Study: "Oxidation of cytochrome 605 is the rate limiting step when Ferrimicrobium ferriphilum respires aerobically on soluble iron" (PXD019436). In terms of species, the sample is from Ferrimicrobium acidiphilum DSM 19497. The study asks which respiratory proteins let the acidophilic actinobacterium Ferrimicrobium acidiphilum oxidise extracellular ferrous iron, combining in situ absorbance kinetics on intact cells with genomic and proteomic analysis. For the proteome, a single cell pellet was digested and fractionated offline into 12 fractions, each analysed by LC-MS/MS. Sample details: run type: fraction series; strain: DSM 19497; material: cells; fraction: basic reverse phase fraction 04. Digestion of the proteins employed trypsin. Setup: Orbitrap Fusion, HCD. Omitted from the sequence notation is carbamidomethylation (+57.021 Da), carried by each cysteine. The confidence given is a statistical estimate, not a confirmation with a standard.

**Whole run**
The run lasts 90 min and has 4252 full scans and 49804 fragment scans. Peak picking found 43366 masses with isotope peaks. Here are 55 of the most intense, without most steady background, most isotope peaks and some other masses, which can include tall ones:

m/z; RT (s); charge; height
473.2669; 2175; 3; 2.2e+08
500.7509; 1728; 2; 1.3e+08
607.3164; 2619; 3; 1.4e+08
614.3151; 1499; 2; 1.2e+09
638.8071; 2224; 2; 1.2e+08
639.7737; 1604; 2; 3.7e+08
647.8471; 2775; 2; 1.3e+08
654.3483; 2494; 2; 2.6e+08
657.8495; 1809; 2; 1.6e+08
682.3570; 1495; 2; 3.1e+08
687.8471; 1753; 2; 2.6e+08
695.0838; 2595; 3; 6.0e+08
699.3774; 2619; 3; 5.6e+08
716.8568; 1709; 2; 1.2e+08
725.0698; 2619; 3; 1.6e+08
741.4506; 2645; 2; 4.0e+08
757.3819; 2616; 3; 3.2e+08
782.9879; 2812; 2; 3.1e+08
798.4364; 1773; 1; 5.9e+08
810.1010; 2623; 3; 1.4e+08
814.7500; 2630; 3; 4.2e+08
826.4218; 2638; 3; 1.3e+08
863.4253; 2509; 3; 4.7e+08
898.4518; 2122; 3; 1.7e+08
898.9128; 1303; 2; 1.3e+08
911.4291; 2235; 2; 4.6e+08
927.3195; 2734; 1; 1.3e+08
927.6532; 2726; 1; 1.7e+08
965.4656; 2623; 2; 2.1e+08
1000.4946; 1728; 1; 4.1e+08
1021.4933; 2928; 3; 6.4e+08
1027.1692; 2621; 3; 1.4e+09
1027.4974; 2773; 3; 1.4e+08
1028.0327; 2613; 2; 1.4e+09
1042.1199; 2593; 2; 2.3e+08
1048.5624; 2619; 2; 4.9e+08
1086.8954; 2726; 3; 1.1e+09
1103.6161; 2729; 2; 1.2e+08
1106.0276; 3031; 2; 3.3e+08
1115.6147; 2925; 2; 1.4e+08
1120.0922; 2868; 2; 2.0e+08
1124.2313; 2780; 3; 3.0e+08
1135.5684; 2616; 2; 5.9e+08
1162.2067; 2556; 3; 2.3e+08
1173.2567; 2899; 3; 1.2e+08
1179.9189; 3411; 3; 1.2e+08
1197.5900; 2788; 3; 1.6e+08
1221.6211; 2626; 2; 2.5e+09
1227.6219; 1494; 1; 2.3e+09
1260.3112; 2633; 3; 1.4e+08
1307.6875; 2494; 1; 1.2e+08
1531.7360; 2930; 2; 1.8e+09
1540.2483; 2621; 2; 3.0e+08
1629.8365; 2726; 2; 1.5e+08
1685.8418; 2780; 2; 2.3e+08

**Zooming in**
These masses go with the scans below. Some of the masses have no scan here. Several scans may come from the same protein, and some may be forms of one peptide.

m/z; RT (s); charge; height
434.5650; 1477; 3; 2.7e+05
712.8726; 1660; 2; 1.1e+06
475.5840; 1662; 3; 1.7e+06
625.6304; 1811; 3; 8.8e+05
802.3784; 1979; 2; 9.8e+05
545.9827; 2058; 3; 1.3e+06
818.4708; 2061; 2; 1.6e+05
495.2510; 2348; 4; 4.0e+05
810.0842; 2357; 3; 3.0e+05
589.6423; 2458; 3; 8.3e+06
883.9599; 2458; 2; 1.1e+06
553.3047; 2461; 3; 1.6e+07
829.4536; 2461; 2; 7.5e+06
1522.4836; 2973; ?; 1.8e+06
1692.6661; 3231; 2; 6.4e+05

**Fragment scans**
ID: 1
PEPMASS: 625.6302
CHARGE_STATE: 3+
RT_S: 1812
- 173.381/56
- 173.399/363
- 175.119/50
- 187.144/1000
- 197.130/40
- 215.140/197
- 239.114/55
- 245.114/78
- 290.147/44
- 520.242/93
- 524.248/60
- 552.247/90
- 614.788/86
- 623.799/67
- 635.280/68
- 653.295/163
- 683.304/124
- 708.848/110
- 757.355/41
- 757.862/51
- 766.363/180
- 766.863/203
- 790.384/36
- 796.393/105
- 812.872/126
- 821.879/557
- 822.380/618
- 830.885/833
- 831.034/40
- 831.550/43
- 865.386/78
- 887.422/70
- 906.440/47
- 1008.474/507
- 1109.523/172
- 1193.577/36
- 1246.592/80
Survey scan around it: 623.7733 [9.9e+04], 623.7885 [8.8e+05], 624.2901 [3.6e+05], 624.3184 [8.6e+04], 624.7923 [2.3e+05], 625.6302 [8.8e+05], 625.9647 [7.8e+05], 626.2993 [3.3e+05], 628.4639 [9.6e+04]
Fragment annotation:
m/z 175.119: y1
m/z 187.144: a2
m/z 197.130: b2-H2O
m/z 215.140: b2
m/z 239.114: internal HT
m/z 290.147: y2
m/z 520.242: y4
m/z 614.788: y10-H2O++
m/z 623.799: y10++
m/z 683.304: y5
m/z 708.848: y12++
m/z 757.355: y13-H2O++
m/z 757.862: y13-NH3++
m/z 766.363: b7
m/z 796.393: y6
m/z 821.879: y14-H2O++
m/z 822.380: y14-NH3++
m/z 830.885: y14++
m/z 887.422: y15++
m/z 1008.474: y8
m/z 1109.523: y9
m/z 1246.592: y10
Candidate: TIEDGIHTPDIYTEN[Deamidated]R, probability 0.98
Source protein: Isocitrate dehydrogenase [NADP] (icd1, A0A0D8FWG7)

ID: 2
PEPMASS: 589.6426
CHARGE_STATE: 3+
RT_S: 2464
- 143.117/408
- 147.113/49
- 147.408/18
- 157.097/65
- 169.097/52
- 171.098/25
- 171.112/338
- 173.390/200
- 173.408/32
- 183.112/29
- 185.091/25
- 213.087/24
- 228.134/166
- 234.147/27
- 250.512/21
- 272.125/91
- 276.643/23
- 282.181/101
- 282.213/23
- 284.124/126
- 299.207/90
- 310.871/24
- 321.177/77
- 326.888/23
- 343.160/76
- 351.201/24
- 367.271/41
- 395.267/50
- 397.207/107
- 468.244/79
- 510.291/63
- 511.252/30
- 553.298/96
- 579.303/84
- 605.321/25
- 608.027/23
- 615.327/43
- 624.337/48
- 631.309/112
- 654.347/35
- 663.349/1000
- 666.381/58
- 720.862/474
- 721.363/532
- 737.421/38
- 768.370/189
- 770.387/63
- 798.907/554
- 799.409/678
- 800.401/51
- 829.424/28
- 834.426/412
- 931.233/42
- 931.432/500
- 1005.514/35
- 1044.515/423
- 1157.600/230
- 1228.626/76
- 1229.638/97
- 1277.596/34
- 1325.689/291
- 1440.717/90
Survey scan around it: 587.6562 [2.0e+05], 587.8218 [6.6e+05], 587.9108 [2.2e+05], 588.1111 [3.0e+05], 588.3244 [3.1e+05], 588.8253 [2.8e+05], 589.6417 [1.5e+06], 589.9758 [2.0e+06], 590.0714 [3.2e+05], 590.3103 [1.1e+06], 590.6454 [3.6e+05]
Fragment annotation:
m/z 143.117: a2
m/z 147.113: y1
m/z 157.097: internal GV
m/z 169.097: internal PA
m/z 171.112: b2
m/z 185.091: internal DP-CO
m/z 213.087: internal DP
m/z 228.134: b3
m/z 234.147: y2
m/z 272.125: internal GVD
m/z 282.181: internal PAL
m/z 284.124: internal DPA
m/z 321.177: y3
m/z 343.160: internal AGVD
m/z 395.267: internal PALI
m/z 397.207: internal DPAL
m/z 468.244: y4
m/z 579.303: y9++
m/z 631.309: y5
m/z 654.347: y11-H2O++
m/z 663.349: y11++
m/z 720.862: y12++
m/z 721.363: y12++ M+1
m/z 768.370: y6
m/z 798.907: y14++
m/z 799.409: y14++ M+1
m/z 834.426: y15++
m/z 931.432: y7
m/z 1044.515: y8
m/z 1157.600: y9
m/z 1228.626: y10
m/z 1229.638: y10 M+1
m/z 1325.689: y11
m/z 1440.717: y12
Candidate: VAGVDPALIYHYFSSK, probability 0.99
Source protein: HTH-type transcriptional regulator BetI (betI1, A0A0D8FWT8)

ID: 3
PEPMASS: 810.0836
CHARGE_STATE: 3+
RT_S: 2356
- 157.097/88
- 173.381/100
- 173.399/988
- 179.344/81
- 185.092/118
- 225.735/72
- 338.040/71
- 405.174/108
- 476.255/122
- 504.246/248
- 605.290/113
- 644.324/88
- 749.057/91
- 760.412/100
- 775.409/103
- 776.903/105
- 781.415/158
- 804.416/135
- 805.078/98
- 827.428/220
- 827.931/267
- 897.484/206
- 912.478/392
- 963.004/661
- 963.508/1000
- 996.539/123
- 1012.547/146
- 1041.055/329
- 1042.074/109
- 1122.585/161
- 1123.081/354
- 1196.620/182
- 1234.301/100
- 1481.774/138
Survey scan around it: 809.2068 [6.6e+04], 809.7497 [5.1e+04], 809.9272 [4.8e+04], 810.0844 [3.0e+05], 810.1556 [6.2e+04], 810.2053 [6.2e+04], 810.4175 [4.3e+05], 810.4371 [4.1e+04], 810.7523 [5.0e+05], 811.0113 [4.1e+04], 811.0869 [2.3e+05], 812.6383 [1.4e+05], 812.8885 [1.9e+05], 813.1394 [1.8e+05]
Fragment annotation:
m/z 157.097: a2
m/z 185.092: b2
m/z 405.174: b4
m/z 504.246: b5
m/z 605.290: b6
m/z 760.412: y6
m/z 775.409: b8
m/z 776.903: y14++
m/z 804.416: p-NH3+++
m/z 827.428: y15++
m/z 827.931: y15++ M+1
m/z 897.484: y7
m/z 912.478: y17++
m/z 963.004: y18++
m/z 963.508: y18++ M+1
m/z 996.539: y8
m/z 1012.547: y19++
m/z 1041.055: y20++
m/z 1122.585: y21++
m/z 1123.081: y21++ M+1
m/z 1196.620: y10
m/z 1481.774: y13
Candidate: SPYGVTGITAGEVEAVHEITLER, probability 0.99
Source protein: LarA-like N-terminal domain-containing protein (FEAC_14380, A0A0D8FUL5)

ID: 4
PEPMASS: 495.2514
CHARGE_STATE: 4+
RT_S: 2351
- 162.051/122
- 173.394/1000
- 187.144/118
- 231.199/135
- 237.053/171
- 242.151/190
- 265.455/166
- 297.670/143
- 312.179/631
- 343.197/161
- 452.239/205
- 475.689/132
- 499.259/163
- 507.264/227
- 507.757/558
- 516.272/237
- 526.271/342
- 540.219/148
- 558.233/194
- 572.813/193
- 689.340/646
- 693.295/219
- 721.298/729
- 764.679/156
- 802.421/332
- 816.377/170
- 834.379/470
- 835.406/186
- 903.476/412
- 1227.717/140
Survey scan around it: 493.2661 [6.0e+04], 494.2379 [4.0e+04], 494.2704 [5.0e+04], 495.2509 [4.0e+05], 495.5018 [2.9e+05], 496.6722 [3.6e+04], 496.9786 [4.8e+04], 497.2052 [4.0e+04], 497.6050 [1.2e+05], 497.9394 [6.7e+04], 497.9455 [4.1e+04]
Fragment annotation:
m/z 242.151: internal LQ
m/z 312.179: y2
m/z 343.197: internal LQT
m/z 452.239: y7++
m/z 507.264: y8-H2O++
m/z 507.757: y8-NH3++
m/z 516.272: y8++
m/z 526.271: y4
m/z 540.219: b5-H2O
m/z 558.233: b5
m/z 572.813: y9++
m/z 689.340: y5
m/z 721.298: b6
m/z 802.421: y6
m/z 816.377: b7-H2O
m/z 834.379: b7
m/z 903.476: y7
Candidate: EHSFGYLLQTLYVDHR, probability 0.99
Source protein: Thioesterase superfamily protein (FEAC_05010, A0A0D8FWW7)

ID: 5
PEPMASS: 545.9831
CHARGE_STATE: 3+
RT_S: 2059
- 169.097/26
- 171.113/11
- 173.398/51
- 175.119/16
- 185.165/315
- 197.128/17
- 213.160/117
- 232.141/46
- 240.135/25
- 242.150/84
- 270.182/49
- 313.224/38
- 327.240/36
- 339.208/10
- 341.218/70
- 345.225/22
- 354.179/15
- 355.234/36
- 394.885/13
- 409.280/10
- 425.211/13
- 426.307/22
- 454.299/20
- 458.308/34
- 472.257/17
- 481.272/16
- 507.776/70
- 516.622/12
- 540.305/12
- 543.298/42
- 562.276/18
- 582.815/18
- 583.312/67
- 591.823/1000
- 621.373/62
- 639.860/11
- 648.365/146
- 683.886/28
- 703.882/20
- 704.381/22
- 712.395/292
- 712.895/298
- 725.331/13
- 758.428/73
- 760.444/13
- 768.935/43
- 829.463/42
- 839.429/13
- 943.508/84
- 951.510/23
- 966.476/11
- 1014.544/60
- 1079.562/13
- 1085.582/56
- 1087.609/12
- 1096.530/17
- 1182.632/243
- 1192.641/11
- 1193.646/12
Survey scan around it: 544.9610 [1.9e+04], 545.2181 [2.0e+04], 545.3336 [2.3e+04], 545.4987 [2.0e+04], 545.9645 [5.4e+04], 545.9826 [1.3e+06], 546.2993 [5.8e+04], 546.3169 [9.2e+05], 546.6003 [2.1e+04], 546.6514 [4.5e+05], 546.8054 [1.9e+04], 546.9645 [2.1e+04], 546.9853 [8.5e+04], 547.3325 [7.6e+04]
Fragment annotation:
m/z 169.097: internal PA
m/z 171.113: internal LG
m/z 175.119: y1
m/z 185.165: a2
m/z 213.160: b2
m/z 232.141: y2
m/z 240.135: internal PAA
m/z 242.150: internal LGA
m/z 270.182: b3
m/z 313.224: a4
m/z 341.218: b4
m/z 345.225: y3
m/z 354.179: internal PAAN
m/z 355.234: internal LGAL
m/z 425.211: internal PAANA
m/z 426.307: a5
m/z 454.299: b5
m/z 458.308: y4
m/z 472.257: y8++
m/z 507.776: y9++
m/z 540.305: p-NH3+++
m/z 543.298: y10++
m/z 562.276: internal PAANAH
m/z 583.312: y11-NH3++
m/z 591.823: y11++
m/z 621.373: y5
m/z 639.860: y12-NH3++
m/z 648.365: y12++
m/z 683.886: y13++
m/z 703.882: y14-NH3++
m/z 704.381: y14-NH3++ M+1
m/z 712.395: y14++
m/z 712.895: y14++ M+1
m/z 758.428: y6
m/z 768.935: y15++
m/z 829.463: y7
m/z 943.508: y8
m/z 1014.544: y9
m/z 1085.582: y10
m/z 1182.632: y11
Candidate: VLGALPAANAHYLIGR, probability 0.99
Source protein: Antiseptic resistance protein (qacA5, A0A0D8FQ98)

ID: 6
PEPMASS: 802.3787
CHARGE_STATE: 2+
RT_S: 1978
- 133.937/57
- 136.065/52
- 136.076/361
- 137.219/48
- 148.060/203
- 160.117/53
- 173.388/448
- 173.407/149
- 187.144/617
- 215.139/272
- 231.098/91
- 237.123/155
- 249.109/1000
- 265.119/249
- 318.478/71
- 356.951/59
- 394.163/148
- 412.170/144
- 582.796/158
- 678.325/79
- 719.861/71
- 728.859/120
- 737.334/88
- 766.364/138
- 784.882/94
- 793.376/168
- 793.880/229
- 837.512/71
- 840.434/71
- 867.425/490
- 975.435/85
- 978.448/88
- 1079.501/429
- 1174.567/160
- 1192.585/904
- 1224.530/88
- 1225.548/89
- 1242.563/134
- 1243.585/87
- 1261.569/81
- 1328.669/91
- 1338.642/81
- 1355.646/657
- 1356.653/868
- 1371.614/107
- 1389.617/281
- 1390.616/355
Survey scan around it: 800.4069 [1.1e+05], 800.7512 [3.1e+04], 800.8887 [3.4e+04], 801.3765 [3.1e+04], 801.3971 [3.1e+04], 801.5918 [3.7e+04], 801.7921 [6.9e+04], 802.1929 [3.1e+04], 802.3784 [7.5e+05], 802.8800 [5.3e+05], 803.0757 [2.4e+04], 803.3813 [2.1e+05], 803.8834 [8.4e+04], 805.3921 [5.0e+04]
Compared with scan 1, the neutral mass is about 271.13 Da lighter. Recurring here: that scan's b2 and b7. Moved by the same mass: scan 1's y4 to 249.109 (y2 here), y5 to 412.170 (y3 here), y8 to 737.334 (y6 here).
Fragment annotation:
m/z 136.076: immonium Y
m/z 148.060: y1
m/z 187.144: a2
m/z 215.139: b2
m/z 231.098: y2-H2O
m/z 237.123: internal YT-CO
m/z 249.109: y2
m/z 265.119: internal YT
m/z 394.163: y3-H2O
m/z 412.170: y3
m/z 678.325: b12++
m/z 728.859: b13++
m/z 737.334: y6
m/z 766.364: b7
m/z 793.376: p-H2O++
m/z 793.880: p-H2O++ M+1
m/z 867.425: b8
m/z 975.435: y8
m/z 1079.501: b10
m/z 1174.567: b11-H2O
m/z 1192.585: b11
m/z 1242.563: y11-H2O
m/z 1355.646: b12
m/z 1356.653: b12 M+1
m/z 1371.614: y12-H2O
m/z 1389.617: y12
m/z 1390.616: y12 M+1
Candidate: TIEDGIHTPDIYTE, probability 0.99
Source protein: Isocitrate dehydrogenase [NADP] (icd1, A0A0D8FWG7)

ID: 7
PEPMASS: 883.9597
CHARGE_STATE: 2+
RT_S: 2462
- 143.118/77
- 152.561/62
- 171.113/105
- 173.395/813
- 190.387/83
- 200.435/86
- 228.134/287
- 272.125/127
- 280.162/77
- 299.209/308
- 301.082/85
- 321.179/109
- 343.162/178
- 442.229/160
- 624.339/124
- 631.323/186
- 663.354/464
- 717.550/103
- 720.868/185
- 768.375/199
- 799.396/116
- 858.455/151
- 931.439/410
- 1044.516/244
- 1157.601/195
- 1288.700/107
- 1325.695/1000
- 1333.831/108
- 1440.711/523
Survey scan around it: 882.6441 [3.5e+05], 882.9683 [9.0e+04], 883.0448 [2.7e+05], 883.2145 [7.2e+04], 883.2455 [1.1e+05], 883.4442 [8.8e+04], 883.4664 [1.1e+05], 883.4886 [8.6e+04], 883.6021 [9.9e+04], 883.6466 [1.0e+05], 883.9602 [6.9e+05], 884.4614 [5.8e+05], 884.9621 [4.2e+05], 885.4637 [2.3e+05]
Same neutral mass as scan 2, at another charge and at about the same time. Recurring here: that scan's y6, y7, y8, y9, y11, y11++, y12 and y12++.
Fragment annotation:
m/z 143.118: a2
m/z 171.113: b2
m/z 228.134: b3
m/z 272.125: internal GVD
m/z 321.179: y3
m/z 343.162: internal AGVD
m/z 442.229: b5
m/z 663.354: y11++
m/z 720.868: y12++
m/z 768.375: y6
m/z 931.439: y7
m/z 1044.516: y8
m/z 1157.601: y9
m/z 1325.695: y11
m/z 1440.711: y12
Candidate: VAGVDPALIYHYFSSK, probability 0.99
Source protein: HTH-type transcriptional regulator BetI (betI1, A0A0D8FWT8)

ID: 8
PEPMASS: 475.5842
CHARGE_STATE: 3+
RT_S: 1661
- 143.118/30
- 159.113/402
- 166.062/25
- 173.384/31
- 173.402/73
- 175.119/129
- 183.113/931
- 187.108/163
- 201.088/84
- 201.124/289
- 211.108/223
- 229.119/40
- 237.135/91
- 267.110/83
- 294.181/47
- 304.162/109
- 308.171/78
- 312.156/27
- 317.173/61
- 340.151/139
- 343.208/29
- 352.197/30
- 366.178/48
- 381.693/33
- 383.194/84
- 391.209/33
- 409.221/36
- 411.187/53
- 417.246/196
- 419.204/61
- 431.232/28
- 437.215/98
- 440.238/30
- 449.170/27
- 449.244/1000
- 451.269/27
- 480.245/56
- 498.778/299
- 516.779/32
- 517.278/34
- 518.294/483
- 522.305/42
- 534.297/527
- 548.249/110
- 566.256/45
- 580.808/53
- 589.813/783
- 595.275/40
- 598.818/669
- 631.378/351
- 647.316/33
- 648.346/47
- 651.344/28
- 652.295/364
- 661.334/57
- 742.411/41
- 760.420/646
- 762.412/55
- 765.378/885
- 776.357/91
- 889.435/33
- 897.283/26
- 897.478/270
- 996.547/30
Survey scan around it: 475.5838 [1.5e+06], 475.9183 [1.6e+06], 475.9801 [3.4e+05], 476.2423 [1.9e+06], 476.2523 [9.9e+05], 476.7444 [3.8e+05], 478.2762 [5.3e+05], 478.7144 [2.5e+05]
Against scan 3, this peptide measures about 1003.50 Da lighter. Recurring here: that scan's y6, y7 and y8.
Fragment annotation:
m/z 175.119: y1
m/z 201.088: internal EA
m/z 201.124: a2
m/z 211.108: b2-H2O
m/z 229.119: b2
m/z 237.135: internal VH
m/z 267.110: internal HE
m/z 304.162: y2
m/z 308.171: internal AVH
m/z 340.151: b3-H2O
m/z 366.178: internal VHE
m/z 411.187: b4-H2O
m/z 417.246: y3
m/z 437.215: internal EAVH
m/z 440.238: y7-H2O++
m/z 449.244: y7++
m/z 498.778: y8++
m/z 518.294: y4
m/z 534.297: y9++
m/z 589.813: y10-H2O++
m/z 598.818: y10++
m/z 631.378: y5
m/z 647.316: b6-H2O
m/z 648.346: y11++
m/z 742.411: y6-H2O
m/z 760.420: y6
m/z 776.357: b7-H2O
m/z 889.435: b8-H2O
m/z 897.478: y7
m/z 996.547: y8
Candidate: EVEAVHEITLER, probability 0.99
Source protein: LarA-like N-terminal domain-containing protein (FEAC_14380, A0A0D8FUL5)

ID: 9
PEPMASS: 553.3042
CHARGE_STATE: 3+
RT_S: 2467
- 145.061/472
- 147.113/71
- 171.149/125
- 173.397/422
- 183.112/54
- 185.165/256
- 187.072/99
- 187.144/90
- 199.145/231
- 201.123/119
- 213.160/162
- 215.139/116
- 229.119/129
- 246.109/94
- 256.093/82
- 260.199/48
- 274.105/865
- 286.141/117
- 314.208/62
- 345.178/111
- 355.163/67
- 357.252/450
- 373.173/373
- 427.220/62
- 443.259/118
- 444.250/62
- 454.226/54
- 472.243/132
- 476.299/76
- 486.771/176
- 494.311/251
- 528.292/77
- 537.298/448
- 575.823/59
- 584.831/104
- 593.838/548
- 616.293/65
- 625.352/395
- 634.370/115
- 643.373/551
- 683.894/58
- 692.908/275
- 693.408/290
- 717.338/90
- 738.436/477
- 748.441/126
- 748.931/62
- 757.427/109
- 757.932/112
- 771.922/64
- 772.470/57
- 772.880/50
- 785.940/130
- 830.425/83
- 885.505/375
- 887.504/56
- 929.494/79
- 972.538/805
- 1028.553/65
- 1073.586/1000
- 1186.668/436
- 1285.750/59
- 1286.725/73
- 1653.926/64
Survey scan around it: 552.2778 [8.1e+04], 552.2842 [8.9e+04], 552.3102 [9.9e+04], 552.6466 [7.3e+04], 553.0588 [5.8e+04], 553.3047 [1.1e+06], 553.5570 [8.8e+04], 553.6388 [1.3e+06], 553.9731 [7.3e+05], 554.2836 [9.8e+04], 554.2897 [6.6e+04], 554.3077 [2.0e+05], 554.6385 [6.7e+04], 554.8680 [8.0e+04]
Fragment annotation:
m/z 145.061: b2
m/z 147.113: y1
m/z 171.149: internal VV-CO
m/z 185.165: internal VL-CO
m/z 187.072: internal GE
m/z 187.144: internal LT-CO
m/z 199.145: internal VV
m/z 201.123: internal EV-CO
m/z 213.160: internal VL
m/z 215.139: internal LT
m/z 229.119: internal EV
m/z 246.109: a3
m/z 256.093: b3-H2O
m/z 260.199: y2
m/z 274.105: b3
m/z 286.141: internal GEV
m/z 314.208: internal VLT
m/z 345.178: a4
m/z 355.163: b4-H2O
m/z 357.252: y3
m/z 373.173: b4
m/z 443.259: y7++
m/z 444.250: a5
m/z 472.243: b5
m/z 476.299: y4-H2O
m/z 486.771: y8++
m/z 494.311: y4
m/z 528.292: y9-H2O++
m/z 537.298: y9++
m/z 584.831: y10-H2O++
m/z 593.838: y10++
m/z 625.352: y5
m/z 634.370: y11-H2O++
m/z 643.373: y11++
m/z 692.908: y12++
m/z 693.408: y12++ M+1
m/z 738.436: y6
m/z 757.427: y13++
m/z 757.932: y13++ M+1
m/z 785.940: y14++
m/z 885.505: y7
m/z 972.538: y8
m/z 1073.586: y9
m/z 1186.668: y10
m/z 1285.750: y11
Candidate: SGEVVLTSFLMHPLK, probability 0.99
Source protein: Regulator of SigK (FEAC_06470, A0A0D8FW66)

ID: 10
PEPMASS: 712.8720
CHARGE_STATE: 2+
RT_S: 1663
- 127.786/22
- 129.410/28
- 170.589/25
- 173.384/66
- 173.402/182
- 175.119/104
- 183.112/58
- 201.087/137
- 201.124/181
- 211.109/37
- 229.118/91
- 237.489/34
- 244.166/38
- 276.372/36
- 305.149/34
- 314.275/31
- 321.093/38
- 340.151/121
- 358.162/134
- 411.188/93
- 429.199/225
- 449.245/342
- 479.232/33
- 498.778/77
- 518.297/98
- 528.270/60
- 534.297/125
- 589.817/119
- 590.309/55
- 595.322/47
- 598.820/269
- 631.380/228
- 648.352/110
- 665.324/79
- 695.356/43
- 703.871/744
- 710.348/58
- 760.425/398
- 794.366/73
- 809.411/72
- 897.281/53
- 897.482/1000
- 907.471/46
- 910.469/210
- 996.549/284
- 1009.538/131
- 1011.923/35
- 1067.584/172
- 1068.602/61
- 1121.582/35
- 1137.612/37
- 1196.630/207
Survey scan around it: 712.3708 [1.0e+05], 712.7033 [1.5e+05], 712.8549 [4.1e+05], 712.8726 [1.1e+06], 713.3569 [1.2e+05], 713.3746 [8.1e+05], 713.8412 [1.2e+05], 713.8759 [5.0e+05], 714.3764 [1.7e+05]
Same neutral mass as scan 8, at another charge and at about the same time. The peaks in common include that scan's y6, y7, y7++, y8, y8++, y9++, y10++ and y11++.
Fragment annotation:
m/z 175.119: y1
m/z 201.087: internal EA
m/z 201.124: a2
m/z 211.109: b2-H2O
m/z 229.118: b2
m/z 340.151: b3-H2O
m/z 358.162: b3
m/z 411.188: b4-H2O
m/z 429.199: b4
m/z 449.245: y7++
m/z 498.778: y8++
m/z 518.297: y4
m/z 528.270: b5
m/z 534.297: y9++
m/z 589.817: y10-H2O++
m/z 590.309: y10-NH3++
m/z 598.820: y10++
m/z 631.380: y5
m/z 648.352: y11++
m/z 665.324: b6
m/z 703.871: p-H2O++
m/z 760.425: y6
m/z 794.366: b7
m/z 897.482: y7
m/z 996.549: y8
m/z 1067.584: y9
m/z 1121.582: b10
m/z 1196.630: y10
Candidate: EVEAVHEITLER, probability 0.99
Source protein: LarA-like N-terminal domain-containing protein (FEAC_14380, A0A0D8FUL5)

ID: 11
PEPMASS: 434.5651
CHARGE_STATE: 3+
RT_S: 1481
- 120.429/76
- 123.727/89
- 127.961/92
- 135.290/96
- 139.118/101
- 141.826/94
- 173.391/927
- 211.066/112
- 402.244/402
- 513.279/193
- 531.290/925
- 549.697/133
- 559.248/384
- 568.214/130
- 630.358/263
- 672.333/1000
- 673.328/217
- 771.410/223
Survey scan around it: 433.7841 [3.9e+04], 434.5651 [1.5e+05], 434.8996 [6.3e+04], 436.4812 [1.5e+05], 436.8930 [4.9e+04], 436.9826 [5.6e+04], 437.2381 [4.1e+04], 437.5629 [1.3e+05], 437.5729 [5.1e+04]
Fragment annotation:
m/z 402.244: y3
m/z 513.279: y4-H2O
m/z 531.290: y4
m/z 559.248: b5
m/z 630.358: y5
m/z 672.333: b6
Candidate: TDRGELVELNR, probability 0.90
Source protein: LarA-like N-terminal domain-containing protein (FEAC_14380, A0A0D8FUL5)

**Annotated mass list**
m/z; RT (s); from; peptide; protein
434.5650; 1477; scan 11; TDRGELVELNR; LarA-like N-terminal domain-containing protein (A0A0D8FUL5)
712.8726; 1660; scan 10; EVEAVHEITLER; LarA-like N-terminal domain-containing protein (A0A0D8FUL5)
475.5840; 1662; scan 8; EVEAVHEITLER; LarA-like N-terminal domain-containing protein (A0A0D8FUL5)
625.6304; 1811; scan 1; TIEDGIHTPDIYTEN[Deamidated]R; icd1
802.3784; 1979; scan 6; TIEDGIHTPDIYTE; icd1
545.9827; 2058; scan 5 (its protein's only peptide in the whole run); VLGALPAANAHYLIGR; qacA5 (rests on one peptide)
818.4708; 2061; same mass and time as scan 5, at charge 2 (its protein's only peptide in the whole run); VLGALPAANAHYLIGR; qacA5 (rests on one peptide)
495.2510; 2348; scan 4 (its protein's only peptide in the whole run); EHSFGYLLQTLYVDHR; Thioesterase superfamily protein (A0A0D8FWW7) (rests on one peptide)
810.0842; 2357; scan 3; SPYGVTGITAGEVEAVHEITLER; LarA-like N-terminal domain-containing protein (A0A0D8FUL5)
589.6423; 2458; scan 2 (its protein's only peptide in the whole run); VAGVDPALIYHYFSSK; betI1 (rests on one peptide)
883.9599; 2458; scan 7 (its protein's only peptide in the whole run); VAGVDPALIYHYFSSK; betI1 (rests on one peptide)
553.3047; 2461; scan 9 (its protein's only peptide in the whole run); SGEVVLTSFLMHPLK; Regulator of SigK (A0A0D8FW66) (rests on one peptide)
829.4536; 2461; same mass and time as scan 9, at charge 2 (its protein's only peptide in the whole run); SGEVVLTSFLMHPLK; Regulator of SigK (A0A0D8FW66) (rests on one peptide)
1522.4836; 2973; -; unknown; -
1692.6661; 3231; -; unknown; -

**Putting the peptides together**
- Scans 1 and 6: 2 peptides of Isocitrate dehydrogenase [NADP] (icd1, A0A0D8FWG7). These scans cover residues 310-325 of its 483 residues.
- Scans 3, 8, 10 and 11: 3 peptides of LarA-like N-terminal domain-containing protein (FEAC_14380, A0A0D8FUL5). These scans cover residues 168-178 and 312-334 of its 528 residues.